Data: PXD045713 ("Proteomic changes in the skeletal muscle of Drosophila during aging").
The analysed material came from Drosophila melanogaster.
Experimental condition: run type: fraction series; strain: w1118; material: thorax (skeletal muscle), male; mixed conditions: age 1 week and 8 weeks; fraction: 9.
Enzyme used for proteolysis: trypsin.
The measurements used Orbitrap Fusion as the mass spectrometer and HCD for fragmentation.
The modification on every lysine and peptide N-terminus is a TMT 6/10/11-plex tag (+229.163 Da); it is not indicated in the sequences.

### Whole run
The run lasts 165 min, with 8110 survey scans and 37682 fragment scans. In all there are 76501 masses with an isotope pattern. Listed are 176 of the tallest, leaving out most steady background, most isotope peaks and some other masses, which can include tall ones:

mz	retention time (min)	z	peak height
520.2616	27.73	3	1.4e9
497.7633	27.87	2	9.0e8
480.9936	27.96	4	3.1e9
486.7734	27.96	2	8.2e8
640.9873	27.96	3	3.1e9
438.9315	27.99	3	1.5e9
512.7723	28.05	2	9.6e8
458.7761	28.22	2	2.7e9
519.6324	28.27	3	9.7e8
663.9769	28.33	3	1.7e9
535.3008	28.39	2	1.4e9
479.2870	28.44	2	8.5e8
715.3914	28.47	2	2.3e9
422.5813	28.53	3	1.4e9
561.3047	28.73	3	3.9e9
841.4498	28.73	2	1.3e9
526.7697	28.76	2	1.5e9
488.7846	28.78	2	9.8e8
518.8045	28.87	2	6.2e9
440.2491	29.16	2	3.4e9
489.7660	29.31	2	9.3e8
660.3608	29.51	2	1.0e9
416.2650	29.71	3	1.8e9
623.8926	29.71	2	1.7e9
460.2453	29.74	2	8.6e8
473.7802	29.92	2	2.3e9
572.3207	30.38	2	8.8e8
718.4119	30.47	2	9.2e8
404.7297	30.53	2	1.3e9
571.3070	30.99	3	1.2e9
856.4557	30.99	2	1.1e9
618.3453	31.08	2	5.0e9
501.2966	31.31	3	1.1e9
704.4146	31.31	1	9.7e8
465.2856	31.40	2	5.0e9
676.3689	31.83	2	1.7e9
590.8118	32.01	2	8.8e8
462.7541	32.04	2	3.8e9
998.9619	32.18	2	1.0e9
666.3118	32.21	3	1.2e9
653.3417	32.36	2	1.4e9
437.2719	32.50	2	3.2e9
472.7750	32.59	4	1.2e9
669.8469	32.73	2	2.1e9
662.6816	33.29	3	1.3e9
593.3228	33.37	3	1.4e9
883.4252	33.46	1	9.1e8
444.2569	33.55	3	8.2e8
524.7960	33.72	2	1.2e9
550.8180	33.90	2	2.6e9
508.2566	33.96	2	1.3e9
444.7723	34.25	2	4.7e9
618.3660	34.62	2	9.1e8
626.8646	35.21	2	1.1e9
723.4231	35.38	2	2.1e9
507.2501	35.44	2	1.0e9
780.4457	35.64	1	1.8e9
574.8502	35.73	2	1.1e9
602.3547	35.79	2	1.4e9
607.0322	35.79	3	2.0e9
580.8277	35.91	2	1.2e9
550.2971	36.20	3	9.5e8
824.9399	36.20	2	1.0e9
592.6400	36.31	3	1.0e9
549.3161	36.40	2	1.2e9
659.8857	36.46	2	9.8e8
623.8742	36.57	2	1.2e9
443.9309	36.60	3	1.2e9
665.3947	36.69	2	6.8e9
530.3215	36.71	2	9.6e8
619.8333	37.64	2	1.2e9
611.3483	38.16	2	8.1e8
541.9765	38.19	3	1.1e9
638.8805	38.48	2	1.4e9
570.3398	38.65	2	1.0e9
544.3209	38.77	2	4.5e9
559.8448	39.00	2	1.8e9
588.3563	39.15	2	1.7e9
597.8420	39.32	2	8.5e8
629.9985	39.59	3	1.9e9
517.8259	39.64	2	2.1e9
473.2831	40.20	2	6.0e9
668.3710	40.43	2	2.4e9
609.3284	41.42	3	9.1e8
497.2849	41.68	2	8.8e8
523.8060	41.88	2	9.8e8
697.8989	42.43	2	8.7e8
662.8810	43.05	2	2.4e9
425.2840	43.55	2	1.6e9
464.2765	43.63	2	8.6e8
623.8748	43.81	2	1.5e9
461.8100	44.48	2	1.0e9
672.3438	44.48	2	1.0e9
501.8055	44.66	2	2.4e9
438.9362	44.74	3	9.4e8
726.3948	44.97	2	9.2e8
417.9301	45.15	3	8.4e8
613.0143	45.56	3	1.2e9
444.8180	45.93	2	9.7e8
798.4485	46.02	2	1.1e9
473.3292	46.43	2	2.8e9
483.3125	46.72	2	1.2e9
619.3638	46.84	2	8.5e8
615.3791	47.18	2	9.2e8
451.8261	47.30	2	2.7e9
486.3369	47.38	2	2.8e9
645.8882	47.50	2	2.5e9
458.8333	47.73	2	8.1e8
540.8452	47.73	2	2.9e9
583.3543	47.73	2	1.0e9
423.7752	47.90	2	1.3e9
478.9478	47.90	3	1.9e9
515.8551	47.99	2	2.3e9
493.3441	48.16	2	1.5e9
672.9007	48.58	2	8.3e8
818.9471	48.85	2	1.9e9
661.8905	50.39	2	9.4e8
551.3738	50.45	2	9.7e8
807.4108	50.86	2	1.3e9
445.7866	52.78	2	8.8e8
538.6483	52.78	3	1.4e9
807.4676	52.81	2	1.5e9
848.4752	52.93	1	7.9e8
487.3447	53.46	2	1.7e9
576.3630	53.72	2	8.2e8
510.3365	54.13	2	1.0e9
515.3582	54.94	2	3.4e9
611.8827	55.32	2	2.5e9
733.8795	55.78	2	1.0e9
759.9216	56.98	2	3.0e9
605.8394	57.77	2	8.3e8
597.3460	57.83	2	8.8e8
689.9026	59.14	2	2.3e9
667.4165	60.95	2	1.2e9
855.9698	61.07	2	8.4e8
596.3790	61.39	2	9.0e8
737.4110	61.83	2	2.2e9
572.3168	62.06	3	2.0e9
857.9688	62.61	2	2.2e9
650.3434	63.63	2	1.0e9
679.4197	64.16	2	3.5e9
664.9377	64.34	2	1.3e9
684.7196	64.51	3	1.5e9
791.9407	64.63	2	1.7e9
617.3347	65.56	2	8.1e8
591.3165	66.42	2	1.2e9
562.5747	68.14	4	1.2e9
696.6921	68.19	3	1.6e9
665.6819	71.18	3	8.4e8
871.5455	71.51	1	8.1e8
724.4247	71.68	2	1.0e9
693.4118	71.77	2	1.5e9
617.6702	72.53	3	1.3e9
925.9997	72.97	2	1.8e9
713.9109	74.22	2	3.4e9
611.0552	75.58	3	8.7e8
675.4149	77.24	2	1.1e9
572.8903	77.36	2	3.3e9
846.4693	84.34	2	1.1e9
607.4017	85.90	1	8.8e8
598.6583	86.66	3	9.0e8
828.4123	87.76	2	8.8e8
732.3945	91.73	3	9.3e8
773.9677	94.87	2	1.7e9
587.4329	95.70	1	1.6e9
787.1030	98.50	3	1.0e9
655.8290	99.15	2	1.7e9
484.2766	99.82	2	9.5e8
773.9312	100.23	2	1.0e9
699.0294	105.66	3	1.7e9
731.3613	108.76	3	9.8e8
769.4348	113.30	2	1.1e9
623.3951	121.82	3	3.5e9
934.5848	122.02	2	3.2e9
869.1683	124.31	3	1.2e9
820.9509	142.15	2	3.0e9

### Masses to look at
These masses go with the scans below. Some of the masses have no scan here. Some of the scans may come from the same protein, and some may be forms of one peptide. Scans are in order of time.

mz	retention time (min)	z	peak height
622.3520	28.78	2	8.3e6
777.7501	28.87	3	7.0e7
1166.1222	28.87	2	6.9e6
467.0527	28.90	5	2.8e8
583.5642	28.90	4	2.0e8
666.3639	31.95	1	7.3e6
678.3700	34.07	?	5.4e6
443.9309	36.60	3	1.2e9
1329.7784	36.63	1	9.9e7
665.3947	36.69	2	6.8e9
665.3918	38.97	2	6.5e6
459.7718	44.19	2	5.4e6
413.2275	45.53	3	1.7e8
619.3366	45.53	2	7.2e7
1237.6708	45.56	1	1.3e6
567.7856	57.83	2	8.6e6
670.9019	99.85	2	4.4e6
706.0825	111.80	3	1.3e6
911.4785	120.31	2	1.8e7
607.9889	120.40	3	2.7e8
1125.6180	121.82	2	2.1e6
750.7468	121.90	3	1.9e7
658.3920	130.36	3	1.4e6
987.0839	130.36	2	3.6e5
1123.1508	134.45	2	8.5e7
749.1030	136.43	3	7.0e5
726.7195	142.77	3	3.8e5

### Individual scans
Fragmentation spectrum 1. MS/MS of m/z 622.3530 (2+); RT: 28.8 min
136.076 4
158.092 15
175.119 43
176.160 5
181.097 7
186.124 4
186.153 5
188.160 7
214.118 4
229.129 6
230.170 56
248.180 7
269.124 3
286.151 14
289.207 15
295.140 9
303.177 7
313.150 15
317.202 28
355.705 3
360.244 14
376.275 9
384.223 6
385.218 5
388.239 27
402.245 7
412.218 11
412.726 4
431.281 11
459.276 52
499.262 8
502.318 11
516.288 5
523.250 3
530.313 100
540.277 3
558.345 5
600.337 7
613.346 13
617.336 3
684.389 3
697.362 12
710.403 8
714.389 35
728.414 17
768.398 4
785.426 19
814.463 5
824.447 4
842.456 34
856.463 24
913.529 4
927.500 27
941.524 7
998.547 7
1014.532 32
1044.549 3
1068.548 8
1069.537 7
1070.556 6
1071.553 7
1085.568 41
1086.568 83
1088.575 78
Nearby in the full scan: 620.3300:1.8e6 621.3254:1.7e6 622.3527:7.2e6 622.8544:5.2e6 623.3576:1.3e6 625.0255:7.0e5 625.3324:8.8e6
First choice: SAAAPTNVGAR
Confidence: firm, 99%
Runners-up: none
Annotated peaks: 158.092: y1-NH3, 175.119: y1, 186.124: int(NV-CO), 214.118: int(NV), 229.129: y2-NH3, 230.170: tag ion, 286.151: y3-NH3, 289.207: a1, 295.140: int(PTN-H2O), 303.177: y3, 313.150: int(PTN), 317.202: b1, 360.244: a2, 385.218: y4-NH3, 388.239: b2, 402.245: y4, 412.218: int(PTNV), 431.281: a3, 459.276: b3, 499.262: y5-NH3, 502.318: a4, 516.288: y5, 530.313: b4, 540.277: int(PTNVGA), 613.346: p-H2O++, 617.336: y6, 697.362: y7-NH3, 710.403: b6-H2O, 714.389: y7, 728.414: b6, 768.398: y8-NH3, 785.426: y8, 814.463: a7, 824.447: b7-H2O, 842.456: b7, 856.463: y9, 913.529: a8, 927.500: y10, 941.524: b8, 998.547: b9

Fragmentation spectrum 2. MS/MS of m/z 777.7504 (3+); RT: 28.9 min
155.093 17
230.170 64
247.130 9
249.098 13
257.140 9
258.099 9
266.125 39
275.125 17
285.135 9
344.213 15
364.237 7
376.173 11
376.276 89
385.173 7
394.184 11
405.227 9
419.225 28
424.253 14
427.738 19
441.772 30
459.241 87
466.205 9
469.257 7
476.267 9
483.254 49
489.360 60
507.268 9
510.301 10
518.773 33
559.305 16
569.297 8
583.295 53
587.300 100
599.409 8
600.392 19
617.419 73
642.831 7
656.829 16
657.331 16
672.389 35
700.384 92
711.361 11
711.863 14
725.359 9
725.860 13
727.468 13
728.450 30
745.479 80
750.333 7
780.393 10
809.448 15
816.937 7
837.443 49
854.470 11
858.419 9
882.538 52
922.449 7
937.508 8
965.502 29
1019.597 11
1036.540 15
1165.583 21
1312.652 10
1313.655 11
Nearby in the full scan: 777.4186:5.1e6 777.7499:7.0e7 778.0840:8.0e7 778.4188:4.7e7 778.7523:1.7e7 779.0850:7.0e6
First choice: NDQIHQAEFHHQQIK
Confidence: firm, 99%
Runners-up: none
Annotated peaks: 230.170: tag ion, 247.130: int(HH-CO), 257.140: int(FH-CO), 266.125: int(HQ), 275.125: int(HH), 285.135: int(FH), 344.213: b1, 376.276: y1, 394.184: int(HQQ), 419.225: b5++, 441.772: y5++, 459.241: b2, 466.205: int(HQAE), 483.254: b6++, 489.360: y2, 507.268: int(QIHQ), 510.301: y6++, 518.773: b7++, 559.305: a3, 583.295: b8++, 587.300: b3, 599.409: y3-H2O, 600.392: y3-NH3, 617.419: y3, 656.829: b9++, 657.331: b9++ 13C, 672.389: a4, 700.384: b4, 725.359: b10++, 725.860: b10++ 13C, 727.468: y4-H2O, 728.450: y4-NH3, 745.479: y4, 809.448: a5, 837.443: b5, 882.538: y5, 937.508: a6, 965.502: b6, 1019.597: y6, 1036.540: b7, 1165.583: b8, 1312.652: b9, 1313.655: b9 13C

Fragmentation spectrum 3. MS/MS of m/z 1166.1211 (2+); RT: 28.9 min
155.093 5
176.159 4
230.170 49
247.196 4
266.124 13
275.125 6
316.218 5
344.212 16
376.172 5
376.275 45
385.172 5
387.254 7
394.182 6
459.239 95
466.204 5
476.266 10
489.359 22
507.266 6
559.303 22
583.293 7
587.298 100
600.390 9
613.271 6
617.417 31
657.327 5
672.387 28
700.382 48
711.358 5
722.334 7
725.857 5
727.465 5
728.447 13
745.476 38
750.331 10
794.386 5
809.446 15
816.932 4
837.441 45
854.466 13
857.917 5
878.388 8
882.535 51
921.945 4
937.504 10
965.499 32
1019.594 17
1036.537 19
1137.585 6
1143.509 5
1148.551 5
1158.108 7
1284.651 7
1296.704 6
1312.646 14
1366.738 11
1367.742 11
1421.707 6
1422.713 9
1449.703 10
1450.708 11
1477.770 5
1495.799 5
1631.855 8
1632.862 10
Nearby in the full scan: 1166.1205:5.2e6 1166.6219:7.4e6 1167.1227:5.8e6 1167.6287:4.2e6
Same neutral mass as scan 2, at another charge and at about the same time. The peaks in common include that scan's b8++, b9, y1, y2, y3, y4, y5 and y6.
First choice: NDQIHQAEFHHQQIK
Confidence: firm, 99%
Runners-up: none
Annotated peaks: 230.170: tag ion, 266.124: int(HQ), 275.125: int(HH), 316.218: a1, 344.212: b1, 376.275: y1, 394.182: int(HQQ), 459.239: b2, 466.204: int(HQAE), 489.359: y2, 507.266: int(QIHQ), 559.303: a3, 583.293: b8++, 587.298: b3, 600.390: y3-NH3, 617.417: y3, 672.387: a4, 700.382: b4, 727.465: y4-H2O, 728.447: y4-NH3, 745.476: y4, 809.446: a5, 837.441: b5, 857.917: b12++, 882.535: y5, 921.945: b13++, 937.504: a6, 965.499: b6, 1019.594: y6, 1036.537: b7, 1148.551: b8-NH3, 1284.651: a9, 1312.646: b9, 1366.738: y9, 1367.742: y9 13C, 1421.707: a10, 1422.713: a10 13C, 1449.703: b10, 1450.708: b10 13C, 1477.770: y10-NH3, 1631.855: y11, 1632.862: y11 13C

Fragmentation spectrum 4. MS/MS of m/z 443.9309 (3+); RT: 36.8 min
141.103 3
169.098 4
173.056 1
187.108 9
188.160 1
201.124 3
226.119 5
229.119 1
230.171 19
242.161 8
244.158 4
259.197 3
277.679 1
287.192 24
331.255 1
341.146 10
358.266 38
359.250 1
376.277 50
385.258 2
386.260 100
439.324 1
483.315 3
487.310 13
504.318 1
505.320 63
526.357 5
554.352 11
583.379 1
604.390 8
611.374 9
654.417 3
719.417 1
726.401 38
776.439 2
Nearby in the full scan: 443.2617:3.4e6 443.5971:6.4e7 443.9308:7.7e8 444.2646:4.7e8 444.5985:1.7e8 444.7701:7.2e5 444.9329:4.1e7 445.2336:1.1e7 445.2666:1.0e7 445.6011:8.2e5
First choice: GVPAGDVEK
Confidence: firm, 99%
Runners-up: none
Annotated peaks: 141.103: int(PA-CO), 169.098: int(PA), 173.056: int(GD), 201.124: int(VE-CO), 226.119: int(PAG), 229.119: int(VE), 230.171: tag ion, 244.158: y2-H2O++, 259.197: a1, 287.192: b1, 341.146: int(PAGD), 358.266: a2, 359.250: y1-NH3, 376.277: y1, 386.260: b2, 483.315: b3, 487.310: y2-H2O, 505.320: y2, 526.357: a4, 554.352: b4, 583.379: a5, 604.390: y3, 611.374: b5, 719.417: y4, 726.401: b6, 776.439: y5

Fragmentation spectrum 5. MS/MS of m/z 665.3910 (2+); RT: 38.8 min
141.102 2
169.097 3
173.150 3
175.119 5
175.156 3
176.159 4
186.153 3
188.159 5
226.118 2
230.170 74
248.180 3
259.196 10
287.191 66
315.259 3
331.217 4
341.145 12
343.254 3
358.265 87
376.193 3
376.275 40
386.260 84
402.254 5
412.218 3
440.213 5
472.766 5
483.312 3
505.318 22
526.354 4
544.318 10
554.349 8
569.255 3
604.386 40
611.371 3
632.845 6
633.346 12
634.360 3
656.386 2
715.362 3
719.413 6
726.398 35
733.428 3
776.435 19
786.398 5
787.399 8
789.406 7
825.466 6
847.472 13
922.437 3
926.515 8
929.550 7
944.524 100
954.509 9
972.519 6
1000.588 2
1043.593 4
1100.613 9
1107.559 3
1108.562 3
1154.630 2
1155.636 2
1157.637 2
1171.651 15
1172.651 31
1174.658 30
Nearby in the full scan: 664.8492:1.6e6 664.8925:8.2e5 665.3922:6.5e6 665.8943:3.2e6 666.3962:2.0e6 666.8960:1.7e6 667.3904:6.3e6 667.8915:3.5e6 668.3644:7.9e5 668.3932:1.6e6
The same neutral mass as scan 4, in a different charge state, but 2 min later. The peaks in common include scan 4's b4, b5, b6, y1, y2, y3, y4 and y5.
First choice: GVPAGDVEK
Confidence: firm, 99%
Runners-up: none
Annotated peaks: 141.102: int(PA-CO), 169.097: int(PA), 226.118: int(PAG), 230.170: tag ion, 259.196: a1, 287.191: b1, 341.145: int(PAGD), 358.265: a2, 376.275: y1, 386.260: b2, 440.213: int(PAGDV), 472.766: y7++, 483.312: b3, 505.318: y2, 526.354: a4, 554.349: b4, 569.255: int(PAGDVE), 604.386: y3, 611.371: b5, 656.386: p-H2O++, 719.413: y4, 726.398: b6, 776.435: y5, 825.466: b7, 847.472: y6, 926.515: y7-H2O, 944.524: y7, 954.509: b8, 1043.593: y8
Looks chimeric with: TAPVVEEK, charge 2, m/z 665.90; its peaks: 402.254: b2, 634.360: y3, 733.428: y4, 929.550: y6, 1000.588: y7

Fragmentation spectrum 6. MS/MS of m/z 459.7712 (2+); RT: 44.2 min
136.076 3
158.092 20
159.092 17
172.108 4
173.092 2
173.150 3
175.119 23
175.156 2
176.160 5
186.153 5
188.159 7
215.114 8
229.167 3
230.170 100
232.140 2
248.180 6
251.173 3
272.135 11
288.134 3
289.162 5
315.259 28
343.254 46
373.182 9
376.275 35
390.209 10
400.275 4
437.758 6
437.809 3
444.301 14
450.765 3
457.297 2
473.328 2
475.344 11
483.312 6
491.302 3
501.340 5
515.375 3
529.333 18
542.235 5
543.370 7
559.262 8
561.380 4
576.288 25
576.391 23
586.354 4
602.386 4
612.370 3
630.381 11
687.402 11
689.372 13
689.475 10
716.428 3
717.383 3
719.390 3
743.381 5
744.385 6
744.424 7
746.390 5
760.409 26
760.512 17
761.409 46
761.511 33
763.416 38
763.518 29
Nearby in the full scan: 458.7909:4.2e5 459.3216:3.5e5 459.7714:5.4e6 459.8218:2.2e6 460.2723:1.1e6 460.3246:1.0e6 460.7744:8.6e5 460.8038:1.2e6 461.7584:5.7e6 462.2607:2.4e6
First choice: no reliable match

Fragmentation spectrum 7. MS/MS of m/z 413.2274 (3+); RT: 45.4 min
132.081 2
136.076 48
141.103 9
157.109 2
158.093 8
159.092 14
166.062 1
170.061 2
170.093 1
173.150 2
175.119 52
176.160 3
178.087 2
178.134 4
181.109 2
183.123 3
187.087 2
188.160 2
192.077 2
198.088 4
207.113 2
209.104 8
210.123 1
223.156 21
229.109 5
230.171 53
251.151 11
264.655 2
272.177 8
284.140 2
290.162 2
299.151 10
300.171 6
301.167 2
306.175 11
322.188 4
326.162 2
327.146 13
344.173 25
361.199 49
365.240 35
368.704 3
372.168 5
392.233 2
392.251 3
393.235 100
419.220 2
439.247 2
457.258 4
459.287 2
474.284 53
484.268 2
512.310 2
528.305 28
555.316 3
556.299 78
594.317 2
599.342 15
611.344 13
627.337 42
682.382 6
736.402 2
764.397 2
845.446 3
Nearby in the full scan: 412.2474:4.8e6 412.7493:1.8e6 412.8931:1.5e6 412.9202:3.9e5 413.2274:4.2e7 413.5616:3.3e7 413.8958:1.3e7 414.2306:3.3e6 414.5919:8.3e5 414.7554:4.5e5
First choice: YYAHIWR
Confidence: firm, 99%
Runners-up: none
Annotated peaks: 136.076: immonium Y, 157.109: y1-H2O, 158.093: y1-NH3, 159.092: immonium W, 175.119: y1, 181.109: int(AH-CO), 209.104: int(AH), 223.156: int(HI-CO), 230.171: tag ion, 251.151: int(HI), 272.177: int(IW-CO), 300.171: int(IW), 306.175: y4++, 322.188: int(AHI), 344.173: y2-NH3, 361.199: y2, 365.240: a1, 372.168: int(YAH), 393.235: b1, 439.247: b5++, 457.258: y3-NH3, 474.284: y3, 528.305: a2, 556.299: b2, 594.317: y4-NH3, 599.342: a3, 611.344: y4, 627.337: b3, 682.382: y5, 736.402: a4, 764.397: b4, 845.446: y6

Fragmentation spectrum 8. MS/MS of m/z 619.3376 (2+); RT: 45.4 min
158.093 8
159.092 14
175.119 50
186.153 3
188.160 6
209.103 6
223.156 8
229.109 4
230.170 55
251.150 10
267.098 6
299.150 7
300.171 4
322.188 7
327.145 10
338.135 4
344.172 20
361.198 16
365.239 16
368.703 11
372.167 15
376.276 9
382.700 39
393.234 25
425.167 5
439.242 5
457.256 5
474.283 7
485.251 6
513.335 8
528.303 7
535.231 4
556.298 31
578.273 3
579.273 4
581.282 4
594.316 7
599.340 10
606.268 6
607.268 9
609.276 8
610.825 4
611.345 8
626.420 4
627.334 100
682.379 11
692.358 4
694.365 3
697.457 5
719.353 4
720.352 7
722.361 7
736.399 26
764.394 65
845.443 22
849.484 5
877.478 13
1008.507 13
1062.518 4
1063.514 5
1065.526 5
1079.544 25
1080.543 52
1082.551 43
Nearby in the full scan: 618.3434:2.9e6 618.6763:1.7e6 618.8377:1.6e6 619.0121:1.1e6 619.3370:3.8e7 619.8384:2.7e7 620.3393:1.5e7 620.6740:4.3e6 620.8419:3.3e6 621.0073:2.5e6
Same neutral mass as scan 7, in a different charge state and at about the same time. The peaks in common include scan 7's b4, b5++, y1, y2, y3, y4, y5 and y6.
First choice: YYAHIWR
Confidence: firm, 99%
Runners-up: none
Annotated peaks: 158.093: y1-NH3, 159.092: immonium W, 175.119: y1, 209.103: int(AH), 223.156: int(HI-CO), 230.170: tag ion, 251.150: int(HI), 300.171: int(IW), 322.188: int(AHI), 344.172: y2-NH3, 361.198: y2, 365.239: a1, 372.167: int(YAH), 382.700: b4++, 393.234: b1, 439.242: b5++, 457.256: y3-NH3, 474.283: y3, 485.251: int(YAHI), 528.303: a2, 556.298: b2, 594.316: y4-NH3, 599.340: a3, 610.825: p-NH3++, 611.345: y4, 627.334: b3, 682.379: y5, 736.399: a4, 764.394: b4, 845.443: y6, 849.484: a5, 877.478: b5

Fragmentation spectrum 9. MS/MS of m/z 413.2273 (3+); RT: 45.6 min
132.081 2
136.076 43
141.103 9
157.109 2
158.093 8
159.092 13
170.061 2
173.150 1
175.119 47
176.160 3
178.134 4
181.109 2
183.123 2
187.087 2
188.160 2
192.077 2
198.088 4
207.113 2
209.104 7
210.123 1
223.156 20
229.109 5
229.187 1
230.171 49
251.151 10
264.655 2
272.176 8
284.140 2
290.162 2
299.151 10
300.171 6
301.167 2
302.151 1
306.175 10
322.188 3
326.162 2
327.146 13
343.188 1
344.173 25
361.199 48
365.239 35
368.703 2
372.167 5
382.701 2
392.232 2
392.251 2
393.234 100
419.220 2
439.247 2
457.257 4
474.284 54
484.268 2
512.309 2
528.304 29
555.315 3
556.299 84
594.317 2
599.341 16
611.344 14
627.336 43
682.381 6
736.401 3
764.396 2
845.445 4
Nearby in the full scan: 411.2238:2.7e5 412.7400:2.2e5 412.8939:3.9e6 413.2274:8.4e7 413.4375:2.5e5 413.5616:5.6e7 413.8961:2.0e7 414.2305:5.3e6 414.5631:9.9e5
The same precursor as scan 7 and at about the same time. Recurring here: scan 7's b5++, y1, y2, y3, y4, y4++, y5 and y6.
First choice: YYAHIWR
Confidence: firm, 99%
Runners-up: none
Annotated peaks: 136.076: immonium Y, 157.109: y1-H2O, 158.093: y1-NH3, 159.092: immonium W, 175.119: y1, 181.109: int(AH-CO), 209.104: int(AH), 223.156: int(HI-CO), 230.171: tag ion, 251.151: int(HI), 272.176: int(IW-CO), 300.171: int(IW), 306.175: y4++, 322.188: int(AHI), 343.188: y2-H2O, 344.173: y2-NH3, 361.199: y2, 365.239: a1, 372.167: int(YAH), 382.701: b4++, 393.234: b1, 439.247: b5++, 457.257: y3-NH3, 474.284: y3, 528.304: a2, 556.299: b2, 594.317: y4-NH3, 599.341: a3, 611.344: y4, 627.336: b3, 682.381: y5, 736.401: a4, 764.396: b4, 845.445: y6

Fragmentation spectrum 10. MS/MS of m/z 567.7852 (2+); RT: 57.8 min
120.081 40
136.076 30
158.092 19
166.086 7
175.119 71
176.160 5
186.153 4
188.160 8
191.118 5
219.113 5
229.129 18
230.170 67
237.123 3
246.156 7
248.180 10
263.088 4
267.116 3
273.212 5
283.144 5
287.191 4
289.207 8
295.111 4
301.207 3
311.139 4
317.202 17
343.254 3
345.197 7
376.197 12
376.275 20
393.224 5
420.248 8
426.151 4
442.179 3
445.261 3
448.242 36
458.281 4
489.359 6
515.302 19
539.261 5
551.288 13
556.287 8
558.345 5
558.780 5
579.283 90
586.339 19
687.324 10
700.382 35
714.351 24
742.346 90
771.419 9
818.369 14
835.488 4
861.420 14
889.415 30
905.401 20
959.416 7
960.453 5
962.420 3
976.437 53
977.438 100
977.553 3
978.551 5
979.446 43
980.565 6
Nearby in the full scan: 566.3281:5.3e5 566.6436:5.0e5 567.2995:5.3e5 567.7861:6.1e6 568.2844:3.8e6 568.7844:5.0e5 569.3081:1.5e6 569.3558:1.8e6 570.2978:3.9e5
First choice: SMMYFAR
Confidence: firm, 99%
Runners-up: none
Annotated peaks: 120.081: immonium F, 136.076: immonium Y, 158.092: y1-NH3, 175.119: y1, 191.118: int(FA-CO), 219.113: int(FA), 229.129: y2-NH3, 230.170: tag ion, 246.156: y2, 263.088: int(MM), 267.116: int(MY-CO), 283.144: int(YF-CO), 289.207: a1, 295.111: int(MY), 311.139: int(YF), 317.202: b1, 376.197: y3-NH3, 393.224: y3, 420.248: a2, 426.151: int(MMY), 442.179: int(MYF), 448.242: b2, 539.261: y4-NH3, 551.288: a3, 556.287: y4, 558.780: p-H2O++, 579.283: b3, 687.324: y5, 714.351: a4, 742.346: b4, 818.369: y6, 861.420: a5, 889.415: b5, 960.453: b6

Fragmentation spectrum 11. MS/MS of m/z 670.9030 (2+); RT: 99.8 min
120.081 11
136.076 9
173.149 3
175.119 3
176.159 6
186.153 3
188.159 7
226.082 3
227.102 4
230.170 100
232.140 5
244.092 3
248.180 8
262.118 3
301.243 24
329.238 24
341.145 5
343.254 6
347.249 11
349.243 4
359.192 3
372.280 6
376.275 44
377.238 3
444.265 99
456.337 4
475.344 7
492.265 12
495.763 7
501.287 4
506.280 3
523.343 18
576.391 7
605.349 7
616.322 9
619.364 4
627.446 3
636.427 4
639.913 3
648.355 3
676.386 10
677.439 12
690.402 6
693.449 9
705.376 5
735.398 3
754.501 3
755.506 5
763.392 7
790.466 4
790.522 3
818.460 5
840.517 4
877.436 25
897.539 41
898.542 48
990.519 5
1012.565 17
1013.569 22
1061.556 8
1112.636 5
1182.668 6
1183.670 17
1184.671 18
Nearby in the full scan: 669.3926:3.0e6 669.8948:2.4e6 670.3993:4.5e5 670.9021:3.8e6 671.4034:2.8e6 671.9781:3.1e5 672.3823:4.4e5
First choice: VDGFGLFK
Confidence: firm, 99%
Runners-up: none
Annotated peaks: 120.081: immonium F, 230.170: tag ion, 262.118: int(GFG), 301.243: a1, 329.238: b1, 376.275: y1, 444.265: b2, 501.287: b3, 523.343: y2, 636.427: y3, 648.355: b4, 693.449: y4, 705.376: b5, 790.466: a6, 818.460: b6, 840.517: y5, 897.539: y6, 1012.565: y7

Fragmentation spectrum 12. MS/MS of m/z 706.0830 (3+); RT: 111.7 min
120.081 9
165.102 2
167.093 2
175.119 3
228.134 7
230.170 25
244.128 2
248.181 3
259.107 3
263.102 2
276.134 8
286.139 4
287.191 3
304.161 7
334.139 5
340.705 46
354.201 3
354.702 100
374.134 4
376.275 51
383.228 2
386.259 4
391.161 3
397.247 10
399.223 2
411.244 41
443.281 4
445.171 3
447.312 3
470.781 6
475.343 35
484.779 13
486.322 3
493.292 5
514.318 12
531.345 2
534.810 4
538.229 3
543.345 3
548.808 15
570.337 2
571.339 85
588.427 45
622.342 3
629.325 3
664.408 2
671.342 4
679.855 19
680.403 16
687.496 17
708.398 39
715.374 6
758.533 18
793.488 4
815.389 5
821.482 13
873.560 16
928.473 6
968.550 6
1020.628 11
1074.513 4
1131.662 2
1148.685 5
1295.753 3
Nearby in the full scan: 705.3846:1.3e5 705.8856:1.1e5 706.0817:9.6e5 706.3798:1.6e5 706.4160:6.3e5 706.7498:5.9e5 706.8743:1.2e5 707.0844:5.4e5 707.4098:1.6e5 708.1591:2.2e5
First choice: GVGAGHLFQFDAVLVK
Confidence: firm, 99%
Runners-up: none
Annotated peaks: 120.081: immonium F, 228.134: int(VGA), 230.170: tag ion, 263.102: int(FD), 276.134: int(FQ), 286.139: int(DAV), 287.191: b1, 334.139: int(FDA), 354.702: b6++, 376.275: y1, 386.259: b2, 391.161: int(QFD), 399.223: int(DAVL), 411.244: b7++, 443.281: b3, 475.343: y2, 484.779: b8++, 486.322: a4, 514.318: b4, 538.229: int(FQFD), 543.345: a5, 548.808: b9++, 571.339: b5, 588.427: y3, 622.342: b10++, 671.342: b11-NH3++, 679.855: b11++, 680.403: a6, 687.496: y4, 708.398: b6, 715.374: b12++, 758.533: y5, 793.488: a7, 821.482: b7, 873.560: y6, 968.550: b8, 1020.628: y7, 1131.662: y8-NH3, 1148.685: y8, 1295.753: y9

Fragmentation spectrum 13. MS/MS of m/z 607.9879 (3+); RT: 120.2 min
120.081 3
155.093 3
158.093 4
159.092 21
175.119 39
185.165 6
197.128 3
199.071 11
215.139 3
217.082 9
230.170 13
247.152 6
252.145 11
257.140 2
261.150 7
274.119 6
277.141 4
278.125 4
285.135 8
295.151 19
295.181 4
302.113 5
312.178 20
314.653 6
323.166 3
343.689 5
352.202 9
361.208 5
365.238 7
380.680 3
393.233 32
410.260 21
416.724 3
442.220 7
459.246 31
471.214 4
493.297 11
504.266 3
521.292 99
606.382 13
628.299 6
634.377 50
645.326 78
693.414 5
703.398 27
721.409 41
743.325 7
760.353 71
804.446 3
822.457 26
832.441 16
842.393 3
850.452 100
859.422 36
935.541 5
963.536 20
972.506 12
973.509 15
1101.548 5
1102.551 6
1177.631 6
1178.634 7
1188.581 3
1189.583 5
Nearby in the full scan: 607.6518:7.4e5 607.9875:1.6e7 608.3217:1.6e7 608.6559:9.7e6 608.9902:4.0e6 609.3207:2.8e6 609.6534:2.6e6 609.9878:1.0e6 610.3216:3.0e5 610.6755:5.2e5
First choice: YQLSELVDWFHR
Confidence: firm, 99%
Runners-up: none
Annotated peaks: 120.081: immonium F, 158.093: y1-NH3, 159.092: immonium W, 175.119: y1, 199.071: int(SE-H2O), 217.082: int(SE), 230.170: tag ion, 257.140: int(FH-CO), 274.119: int(DW-CO), 285.135: int(FH), 295.151: y2-NH3, 302.113: int(DW), 312.178: y2, 314.653: y4-NH3++, 323.166: y4++, 365.238: a1, 380.680: y5++, 393.233: b1, 442.220: y3-NH3, 459.246: y3, 471.214: int(WFH), 493.297: a2, 504.266: b2-NH3, 521.292: b2, 606.382: a3, 628.299: y4-NH3, 634.377: b3, 645.326: y4, 693.414: a4, 703.398: b4-H2O, 721.409: b4, 743.325: y5-NH3, 760.353: y5, 822.457: a5, 832.441: b5-H2O, 842.393: y6-NH3, 850.452: b5, 859.422: y6, 935.541: a6, 963.536: b6, 972.506: y7, 1101.548: y8, 1102.551: y8 13C, 1177.631: b8, 1178.634: b8 13C, 1188.581: y9

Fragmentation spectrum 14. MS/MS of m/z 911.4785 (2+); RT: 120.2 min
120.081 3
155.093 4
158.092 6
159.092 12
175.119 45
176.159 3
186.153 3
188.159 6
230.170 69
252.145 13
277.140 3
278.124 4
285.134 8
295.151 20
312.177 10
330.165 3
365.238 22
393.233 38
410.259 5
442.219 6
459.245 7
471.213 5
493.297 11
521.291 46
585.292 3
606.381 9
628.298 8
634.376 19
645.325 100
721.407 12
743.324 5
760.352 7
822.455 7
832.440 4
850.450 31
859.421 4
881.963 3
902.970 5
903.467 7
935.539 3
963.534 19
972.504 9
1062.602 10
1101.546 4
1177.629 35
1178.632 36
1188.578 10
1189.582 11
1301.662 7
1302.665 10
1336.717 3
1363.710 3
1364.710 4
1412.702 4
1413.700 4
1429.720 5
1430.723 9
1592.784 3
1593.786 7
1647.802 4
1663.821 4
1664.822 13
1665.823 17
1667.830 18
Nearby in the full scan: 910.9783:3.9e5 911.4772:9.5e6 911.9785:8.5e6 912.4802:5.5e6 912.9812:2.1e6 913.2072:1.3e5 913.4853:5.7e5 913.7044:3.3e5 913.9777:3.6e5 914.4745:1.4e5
The same neutral mass as scan 13, at another charge and at about the same time. The peaks in common include that scan's y2, y3, y4, y5, y6, y7, y8 and y9.
First choice: YQLSELVDWFHR
Confidence: firm, 99%
Runners-up: none
Annotated peaks: 120.081: immonium F, 158.092: y1-NH3, 159.092: immonium W, 175.119: y1, 230.170: tag ion, 285.134: int(FH), 295.151: y2-NH3, 312.177: y2, 330.165: int(LSE), 365.238: a1, 393.233: b1, 442.219: y3-NH3, 459.245: y3, 471.213: int(WFH), 493.297: a2, 521.291: b2, 606.381: a3, 628.298: y4-NH3, 634.376: b3, 645.325: y4, 721.407: b4, 743.324: y5-NH3, 760.352: y5, 822.455: a5, 832.440: b5-H2O, 850.450: b5, 859.421: y6, 902.970: p-NH3++, 903.467: p-NH3++ 13C, 935.539: a6, 963.534: b6, 972.504: y7, 1062.602: b7, 1101.546: y8, 1177.629: b8, 1178.632: b8 13C, 1188.578: y9, 1189.582: y9 13C, 1301.662: y10, 1302.665: y10 13C, 1363.710: b9, 1364.710: b9 13C, 1412.702: y11-NH3, 1413.700: y11-NH3 13C, 1429.720: y11

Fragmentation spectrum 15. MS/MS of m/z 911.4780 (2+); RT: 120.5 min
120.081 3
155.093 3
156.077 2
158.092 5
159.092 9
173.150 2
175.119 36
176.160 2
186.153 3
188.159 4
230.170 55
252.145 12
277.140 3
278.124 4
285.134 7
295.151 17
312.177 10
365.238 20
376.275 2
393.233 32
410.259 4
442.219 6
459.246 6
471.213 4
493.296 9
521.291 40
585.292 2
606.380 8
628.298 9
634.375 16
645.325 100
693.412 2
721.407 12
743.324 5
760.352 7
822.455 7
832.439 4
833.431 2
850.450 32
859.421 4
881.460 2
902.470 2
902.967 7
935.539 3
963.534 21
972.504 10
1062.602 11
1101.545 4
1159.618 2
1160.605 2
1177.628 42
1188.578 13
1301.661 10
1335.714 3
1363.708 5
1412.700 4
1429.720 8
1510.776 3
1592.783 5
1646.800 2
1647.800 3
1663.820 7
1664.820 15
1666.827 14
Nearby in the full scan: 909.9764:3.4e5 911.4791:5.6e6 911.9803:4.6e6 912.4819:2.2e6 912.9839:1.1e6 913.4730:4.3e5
The same neutral mass as scan 13, in a different charge state and at about the same time. The peaks in common include that scan's y2, y3, y4, y5, y6, y7, y8 and y9.
First choice: YQLSELVDWFHR
Confidence: firm, 99%
Runners-up: none
Annotated peaks: 120.081: immonium F, 158.092: y1-NH3, 159.092: immonium W, 175.119: y1, 230.170: tag ion, 285.134: int(FH), 295.151: y2-NH3, 312.177: y2, 365.238: a1, 393.233: b1, 442.219: y3-NH3, 459.246: y3, 471.213: int(WFH), 493.296: a2, 521.291: b2, 606.380: a3, 628.298: y4-NH3, 634.375: b3, 645.325: y4, 693.412: a4, 721.407: b4, 743.324: y5-NH3, 760.352: y5, 822.455: a5, 832.439: b5-H2O, 833.431: b5-NH3, 850.450: b5, 859.421: y6, 902.470: p-H2O++, 902.967: p-NH3++, 935.539: a6, 963.534: b6, 972.504: y7, 1062.602: b7, 1101.545: y8, 1159.618: b8-H2O, 1160.605: b8-NH3, 1177.628: b8, 1188.578: y9, 1301.661: y10, 1335.714: a9, 1363.708: b9, 1412.700: y11-NH3, 1429.720: y11, 1510.776: b10

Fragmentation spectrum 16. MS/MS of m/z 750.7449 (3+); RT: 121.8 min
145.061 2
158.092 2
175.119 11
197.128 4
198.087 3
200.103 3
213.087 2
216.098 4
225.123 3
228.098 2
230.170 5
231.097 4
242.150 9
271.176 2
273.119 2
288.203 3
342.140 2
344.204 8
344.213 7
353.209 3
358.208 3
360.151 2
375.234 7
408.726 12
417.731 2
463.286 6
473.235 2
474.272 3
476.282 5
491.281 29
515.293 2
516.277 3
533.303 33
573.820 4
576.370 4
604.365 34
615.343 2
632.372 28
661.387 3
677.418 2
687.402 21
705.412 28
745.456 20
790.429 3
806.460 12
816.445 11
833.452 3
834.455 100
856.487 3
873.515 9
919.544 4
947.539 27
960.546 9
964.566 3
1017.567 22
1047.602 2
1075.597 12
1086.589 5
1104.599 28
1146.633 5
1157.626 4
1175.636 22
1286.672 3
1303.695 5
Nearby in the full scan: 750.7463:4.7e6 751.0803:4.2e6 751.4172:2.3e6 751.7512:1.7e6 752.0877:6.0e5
First choice: NFLTELQASGSQLVGTSLR
Confidence: firm, 99%
Runners-up: none
Annotated peaks: 145.061: int(SG), 158.092: y1-NH3, 175.119: y1, 198.087: int(SQ-H2O), 200.103: int(QA), 213.087: int(TE-H2O), 216.098: int(SQ), 230.170: tag ion, 231.097: int(TE), 242.150: int(LQ), 271.176: y2-NH3, 273.119: int(GSQ), 288.203: y2, 344.213: b1, 358.208: y3-NH3, 360.151: int(SGSQ), 375.234: y3, 463.286: a2, 476.282: y4, 491.281: b2, 515.293: y5-H2O, 516.277: y5-NH3, 533.303: y5, 576.370: a3, 604.365: b3, 615.343: y6-NH3, 632.372: y6, 677.418: a4, 687.402: b4-H2O, 705.412: b4, 745.456: y7, 806.460: a5, 816.445: b5-H2O, 834.455: b5, 856.487: y8-NH3, 873.515: y8, 919.544: a6, 947.539: b6, 960.546: y9, 1017.567: y10, 1047.602: a7, 1075.597: b7, 1086.589: y11-H2O, 1104.599: y11, 1146.633: b8, 1157.626: y12-H2O, 1175.636: y12, 1286.672: y13-NH3, 1303.695: y13

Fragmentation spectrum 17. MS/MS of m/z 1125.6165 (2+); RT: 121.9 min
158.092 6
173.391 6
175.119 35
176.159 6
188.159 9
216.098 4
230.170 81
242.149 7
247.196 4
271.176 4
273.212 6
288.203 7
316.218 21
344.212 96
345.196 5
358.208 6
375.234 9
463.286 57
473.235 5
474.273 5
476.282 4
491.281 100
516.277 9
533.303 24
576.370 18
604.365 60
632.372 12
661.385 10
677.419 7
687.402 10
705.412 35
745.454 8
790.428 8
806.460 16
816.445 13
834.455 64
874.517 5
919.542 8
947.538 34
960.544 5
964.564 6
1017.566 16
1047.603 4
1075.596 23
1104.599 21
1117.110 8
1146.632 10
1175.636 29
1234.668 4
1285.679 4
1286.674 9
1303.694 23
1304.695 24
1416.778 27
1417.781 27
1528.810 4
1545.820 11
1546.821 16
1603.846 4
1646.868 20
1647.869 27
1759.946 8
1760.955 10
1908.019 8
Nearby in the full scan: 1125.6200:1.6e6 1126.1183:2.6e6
The same neutral mass as scan 16, at another charge and at about the same time. Recurring here: that scan's y5, y6, y7, y9, y10, y11, y12 and y13.
First choice: NFLTELQASGSQLVGTSLR
Confidence: firm, 99%
Runners-up: none
Annotated peaks: 158.092: y1-NH3, 175.119: y1, 216.098: int(SQ), 230.170: tag ion, 242.149: int(LQ), 271.176: y2-NH3, 288.203: y2, 316.218: a1, 344.212: b1, 358.208: y3-NH3, 375.234: y3, 463.286: a2, 476.282: y4, 491.281: b2, 516.277: y5-NH3, 533.303: y5, 576.370: a3, 604.365: b3, 632.372: y6, 677.419: a4, 687.402: b4-H2O, 705.412: b4, 745.454: y7, 806.460: a5, 816.445: b5-H2O, 834.455: b5, 919.542: a6, 947.538: b6, 960.544: y9, 1017.566: y10, 1047.603: a7, 1075.596: b7, 1104.599: y11, 1117.110: p-NH3++, 1146.632: b8, 1175.636: y12, 1285.679: y13-H2O, 1286.674: y13-NH3, 1303.694: y13, 1304.695: y13 13C, 1416.778: y14, 1417.781: y14 13C, 1545.820: y15, 1546.821: y15 13C, 1646.868: y16, 1647.869: y16 13C, 1759.946: y17, 1760.955: y17 13C

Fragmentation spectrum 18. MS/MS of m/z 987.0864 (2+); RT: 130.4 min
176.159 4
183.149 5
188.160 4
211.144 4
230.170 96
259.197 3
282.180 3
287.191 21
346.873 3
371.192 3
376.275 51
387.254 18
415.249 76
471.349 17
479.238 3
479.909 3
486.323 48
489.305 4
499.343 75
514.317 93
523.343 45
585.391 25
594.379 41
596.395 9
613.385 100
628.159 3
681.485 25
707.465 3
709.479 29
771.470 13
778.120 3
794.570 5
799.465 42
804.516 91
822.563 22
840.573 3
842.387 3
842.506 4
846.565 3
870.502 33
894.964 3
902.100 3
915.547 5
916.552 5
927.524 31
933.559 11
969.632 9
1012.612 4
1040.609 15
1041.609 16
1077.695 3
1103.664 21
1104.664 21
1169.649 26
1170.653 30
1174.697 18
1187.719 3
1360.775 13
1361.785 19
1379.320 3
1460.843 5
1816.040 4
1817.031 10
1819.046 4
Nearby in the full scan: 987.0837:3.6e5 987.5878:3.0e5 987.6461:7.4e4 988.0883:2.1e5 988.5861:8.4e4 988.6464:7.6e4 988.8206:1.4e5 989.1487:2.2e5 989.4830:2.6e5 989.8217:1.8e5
First choice: GQVVWAGLEPLAFK
Confidence: firm, 99%
Runners-up: none
Annotated peaks: 183.149: int(PL-CO), 211.144: int(PL), 230.170: tag ion, 259.197: a1, 282.180: int(PLA), 287.191: b1, 371.192: int(AGLE), 376.275: y1, 387.254: a2, 415.249: b2, 486.323: a3, 514.317: b3, 523.343: y2, 585.391: a4, 594.379: y3, 613.385: b4, 707.465: y4, 771.470: a5, 799.465: b5, 804.516: y5, 842.506: a6, 870.502: b6, 915.547: y6-H2O, 916.552: y6-H2O 13C, 927.524: b7, 933.559: y6, 1012.612: a8, 1040.609: b8, 1041.609: b8 13C, 1103.664: y8, 1104.664: y8 13C, 1169.649: b9, 1170.653: b9 13C, 1174.697: y9, 1360.775: y10, 1361.785: b11-H2O

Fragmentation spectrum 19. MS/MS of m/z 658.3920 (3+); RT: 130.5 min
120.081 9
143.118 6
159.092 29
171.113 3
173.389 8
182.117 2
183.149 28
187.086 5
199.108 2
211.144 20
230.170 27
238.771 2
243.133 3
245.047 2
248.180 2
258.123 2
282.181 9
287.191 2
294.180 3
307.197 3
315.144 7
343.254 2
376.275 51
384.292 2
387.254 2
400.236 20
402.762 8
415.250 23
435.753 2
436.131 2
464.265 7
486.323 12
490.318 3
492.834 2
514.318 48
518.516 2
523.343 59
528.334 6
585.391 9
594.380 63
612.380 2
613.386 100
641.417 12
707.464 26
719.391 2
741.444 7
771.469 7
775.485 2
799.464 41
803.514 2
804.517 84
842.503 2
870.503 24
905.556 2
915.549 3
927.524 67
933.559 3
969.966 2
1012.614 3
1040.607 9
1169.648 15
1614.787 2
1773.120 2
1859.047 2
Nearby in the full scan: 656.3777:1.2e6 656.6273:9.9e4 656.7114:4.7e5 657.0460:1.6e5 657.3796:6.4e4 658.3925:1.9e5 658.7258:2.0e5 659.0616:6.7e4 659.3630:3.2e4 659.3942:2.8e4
The same neutral mass as scan 18, in a different charge state and at about the same time. Shared peaks include that scan's b8, b9, y1, y2, y3, y4, y5 and y6.
First choice: GQVVWAGLEPLAFK
Confidence: firm, 99%
Runners-up: none
Annotated peaks: 120.081: immonium F, 143.118: int(GL-CO), 159.092: immonium W, 171.113: int(GL), 183.149: int(PL-CO), 211.144: int(PL), 230.170: tag ion, 243.133: int(LE), 258.123: int(WA), 282.181: int(PLA), 287.191: b1, 315.144: int(WAG), 376.275: y1, 387.254: a2, 402.762: y5++, 415.250: b2, 486.323: a3, 514.318: b3, 523.343: y2, 585.391: a4, 594.380: y3, 613.386: b4, 707.464: y4, 771.469: a5, 799.464: b5, 804.517: y5, 842.503: a6, 870.503: b6, 915.549: y6-H2O, 927.524: b7, 933.559: y6, 1012.614: a8, 1040.607: b8, 1169.648: b9

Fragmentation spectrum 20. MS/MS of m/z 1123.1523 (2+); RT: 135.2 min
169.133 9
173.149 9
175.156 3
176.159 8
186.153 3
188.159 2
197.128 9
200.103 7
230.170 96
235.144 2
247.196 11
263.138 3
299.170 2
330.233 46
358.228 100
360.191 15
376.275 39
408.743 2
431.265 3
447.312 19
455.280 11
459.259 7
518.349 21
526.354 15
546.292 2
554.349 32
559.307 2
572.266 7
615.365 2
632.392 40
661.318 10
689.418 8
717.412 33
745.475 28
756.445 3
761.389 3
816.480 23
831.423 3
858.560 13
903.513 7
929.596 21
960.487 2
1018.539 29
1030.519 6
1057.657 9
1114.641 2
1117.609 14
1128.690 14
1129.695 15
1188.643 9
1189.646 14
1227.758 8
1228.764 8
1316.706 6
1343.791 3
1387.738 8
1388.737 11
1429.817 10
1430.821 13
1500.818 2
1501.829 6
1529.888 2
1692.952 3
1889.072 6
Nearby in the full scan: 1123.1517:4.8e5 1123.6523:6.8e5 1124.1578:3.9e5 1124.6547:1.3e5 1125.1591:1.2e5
First choice: QPVYVSDVAQAIINAAK
Confidence: firm, 99%
Runners-up: none
Annotated peaks: 169.133: int(PV-CO), 197.128: int(PV), 200.103: int(AQ), 230.170: tag ion, 235.144: int(VY-CO), 263.138: int(VY), 299.170: int(VAQ), 330.233: a1, 358.228: b1, 360.191: int(PVY), 376.275: y1, 447.312: y2, 455.280: b2, 459.259: int(PVYV), 518.349: y3, 526.354: a3, 546.292: int(PVYVS), 554.349: b3, 615.365: y4-NH3, 632.392: y4, 661.318: int(PVYVSD), 689.418: a4, 717.412: b4, 745.475: y5, 816.480: b5, 858.560: y6, 903.513: b6, 929.596: y7, 1018.539: b7, 1057.657: y8, 1114.641: p-NH3++, 1117.609: b8, 1128.690: y9, 1129.695: y9 13C, 1188.643: b9, 1227.758: y10, 1228.764: y10 13C, 1316.706: b10, 1387.738: b11, 1388.737: b11 13C, 1429.817: y12, 1430.821: y12 13C, 1500.818: b12

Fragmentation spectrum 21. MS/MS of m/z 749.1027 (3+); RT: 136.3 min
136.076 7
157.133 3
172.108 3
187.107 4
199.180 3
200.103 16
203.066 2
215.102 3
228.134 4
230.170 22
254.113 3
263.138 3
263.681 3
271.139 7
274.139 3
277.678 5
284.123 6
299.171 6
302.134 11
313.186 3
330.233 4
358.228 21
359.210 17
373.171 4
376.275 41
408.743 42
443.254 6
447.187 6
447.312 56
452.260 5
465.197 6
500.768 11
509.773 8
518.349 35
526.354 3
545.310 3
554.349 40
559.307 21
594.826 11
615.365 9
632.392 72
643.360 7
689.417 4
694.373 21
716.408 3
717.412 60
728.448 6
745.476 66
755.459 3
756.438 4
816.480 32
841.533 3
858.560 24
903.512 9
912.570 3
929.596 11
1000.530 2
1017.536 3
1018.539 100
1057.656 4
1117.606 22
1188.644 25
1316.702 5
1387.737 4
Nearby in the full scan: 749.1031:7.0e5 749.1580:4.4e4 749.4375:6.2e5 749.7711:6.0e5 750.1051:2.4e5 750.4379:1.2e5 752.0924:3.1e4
Same neutral mass as scan 20, at another charge. Shared peaks include scan 20's y1, y2, y3, y4, y5, y6, y7 and y8.
First choice: QPVYVSDVAQAIINAAK
Confidence: firm, 99%
Runners-up: none
Annotated peaks: 136.076: immonium Y, 172.108: int(AQ-CO), 187.107: int(VS), 200.103: int(AQ), 203.066: int(SD), 215.102: int(DV), 228.134: int(IN), 230.170: tag ion, 263.138: int(VY), 271.139: int(AQA), 284.123: int(VSD-H2O), 299.171: int(VAQ), 302.134: int(VSD), 313.186: int(QAI), 330.233: a1, 358.228: b1, 373.171: int(SDVA), 376.275: y1, 447.312: y2, 465.197: int(YVSD), 518.349: y3, 526.354: a3, 554.349: b3, 615.365: y4-NH3, 632.392: y4, 689.417: a4, 717.412: b4, 728.448: y5-NH3, 745.476: y5, 756.438: y13-NH3++, 816.480: b5, 841.533: y6-NH3, 858.560: y6, 903.512: b6, 912.570: y7-NH3, 929.596: y7, 1000.530: b7-H2O, 1018.539: b7, 1057.656: y8, 1117.606: b8, 1188.644: b9, 1316.702: b10, 1387.737: b11

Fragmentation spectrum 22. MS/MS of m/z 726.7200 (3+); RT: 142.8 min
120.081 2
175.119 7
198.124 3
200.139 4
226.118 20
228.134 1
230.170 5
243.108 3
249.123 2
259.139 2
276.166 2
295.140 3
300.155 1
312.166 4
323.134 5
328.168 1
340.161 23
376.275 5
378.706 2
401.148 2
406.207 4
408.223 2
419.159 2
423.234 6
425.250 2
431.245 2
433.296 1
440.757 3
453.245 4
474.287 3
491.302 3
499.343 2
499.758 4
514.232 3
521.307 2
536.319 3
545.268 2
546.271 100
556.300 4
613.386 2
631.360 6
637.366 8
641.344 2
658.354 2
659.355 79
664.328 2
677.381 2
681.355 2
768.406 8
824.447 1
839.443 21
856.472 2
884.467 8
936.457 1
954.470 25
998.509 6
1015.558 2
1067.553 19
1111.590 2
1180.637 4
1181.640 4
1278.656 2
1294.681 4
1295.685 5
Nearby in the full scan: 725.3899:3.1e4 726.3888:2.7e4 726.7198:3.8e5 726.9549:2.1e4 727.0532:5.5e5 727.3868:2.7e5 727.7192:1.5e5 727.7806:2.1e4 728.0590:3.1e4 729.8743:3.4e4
First choice: GGSDIPQNLLDAMTIFTR
Confidence: firm, 99%
Runners-up: none
Annotated peaks: 120.081: immonium F, 175.119: y1, 198.124: int(PQ-CO), 200.139: int(NL-CO), 226.118: int(PQ), 228.134: int(NL), 230.170: tag ion, 243.108: int(QN), 249.123: int(FT), 259.139: y2-NH3, 276.166: y2, 300.155: int(LDA), 340.161: int(PQN), 406.207: y3-NH3, 419.159: int(DAMT), 423.234: y3, 431.245: b3, 453.245: int(IPQN), 536.319: y4, 546.271: b4, 631.360: a5, 637.366: y5, 641.344: b5-H2O, 659.355: b5, 681.355: int(PQNLLD), 768.406: y6, 839.443: y7, 856.472: a7, 884.467: b7, 936.457: y8-H2O, 954.470: y8, 998.509: b8, 1067.553: y9, 1111.590: b9, 1180.637: y10, 1181.640: y10 13C, 1294.681: y11, 1295.685: y11 13C

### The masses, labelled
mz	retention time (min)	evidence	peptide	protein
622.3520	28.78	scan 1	SAAAPTNVGAR	Svil
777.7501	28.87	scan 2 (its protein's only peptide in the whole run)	NDQIHQAEFHHQQIK	ATP synthase F1 subunit epsilon (Q8SYU1) (rests on one peptide)
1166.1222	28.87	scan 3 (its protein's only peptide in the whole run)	NDQIHQAEFHHQQIK	ATP synthase F1 subunit epsilon (Q8SYU1) (rests on one peptide)
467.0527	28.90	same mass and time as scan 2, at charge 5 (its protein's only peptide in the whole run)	NDQIHQAEFHHQQIK	ATP synthase F1 subunit epsilon (Q8SYU1) (rests on one peptide)
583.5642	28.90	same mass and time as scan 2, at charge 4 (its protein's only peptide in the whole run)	NDQIHQAEFHHQQIK	ATP synthase F1 subunit epsilon (Q8SYU1) (rests on one peptide)
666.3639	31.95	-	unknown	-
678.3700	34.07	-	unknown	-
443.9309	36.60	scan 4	GVPAGDVEK	Cyt-c-p
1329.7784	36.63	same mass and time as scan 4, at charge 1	GVPAGDVEK	Cyt-c-p
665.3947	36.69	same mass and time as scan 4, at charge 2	GVPAGDVEK	Cyt-c-p
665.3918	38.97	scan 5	GVPAGDVEK	Cyt-c-p
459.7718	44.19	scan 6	unknown	-
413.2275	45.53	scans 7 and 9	YYAHIWR	NADH dehydrogenase [ubiquinone] 1 alpha subcomplex subunit 9, mitochondrial (A0A024E3A5)
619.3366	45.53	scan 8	YYAHIWR	NADH dehydrogenase [ubiquinone] 1 alpha subcomplex subunit 9, mitochondrial (A0A024E3A5)
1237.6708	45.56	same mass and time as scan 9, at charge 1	YYAHIWR	NADH dehydrogenase [ubiquinone] 1 alpha subcomplex subunit 9, mitochondrial (A0A024E3A5)
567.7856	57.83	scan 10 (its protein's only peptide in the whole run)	SMMYFAR	sn-1-specific diacylglycerol lipase ABHD11 (C1C597) (rests on one peptide)
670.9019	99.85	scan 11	VDGFGLFK	Npl4
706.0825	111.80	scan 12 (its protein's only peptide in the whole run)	GVGAGHLFQFDAVLVK	RE39480p (Q8SXZ7) (rests on one peptide)
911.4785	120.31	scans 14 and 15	YQLSELVDWFHR	NADH dehydrogenase [ubiquinone] 1 alpha subcomplex subunit 9, mitochondrial (A0A024E3A5)
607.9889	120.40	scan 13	YQLSELVDWFHR	NADH dehydrogenase [ubiquinone] 1 alpha subcomplex subunit 9, mitochondrial (A0A024E3A5)
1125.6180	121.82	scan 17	NFLTELQASGSQLVGTSLR	Npl4
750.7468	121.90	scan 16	NFLTELQASGSQLVGTSLR	Npl4
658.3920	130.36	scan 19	GQVVWAGLEPLAFK	Svil
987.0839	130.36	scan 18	GQVVWAGLEPLAFK	Svil
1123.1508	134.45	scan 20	QPVYVSDVAQAIINAAK	NADH dehydrogenase [ubiquinone] 1 alpha subcomplex subunit 9, mitochondrial (A0A024E3A5)
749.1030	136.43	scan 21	QPVYVSDVAQAIINAAK	NADH dehydrogenase [ubiquinone] 1 alpha subcomplex subunit 9, mitochondrial (A0A024E3A5)
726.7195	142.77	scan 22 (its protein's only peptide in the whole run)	GGSDIPQNLLDAMTIFTR	NKCC (rests on one peptide)

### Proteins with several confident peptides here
- Scans 1, 18 and 19: 2 peptides of Supervillin, isoform AE (Svil, X2JAM4). These scans cover residues 3588-3598 and 4416-4429 of its 4526 residues.
- Scans 7, 8, 9, 13, 14, 15, 20 and 21: 3 peptides of NADH dehydrogenase [ubiquinone] 1 alpha subcomplex subunit 9, mitochondrial (CG6020-RA, A0A024E3A5). These scans cover residues 233-239, 257-273 and 290-301 of its 416 residues.
- Scans 11, 16 and 17: 2 peptides of Nuclear protein localization protein 4 homolog (Npl4, Q9VBP9). These scans cover residues 68-75 and 78-96 of its 652 residues.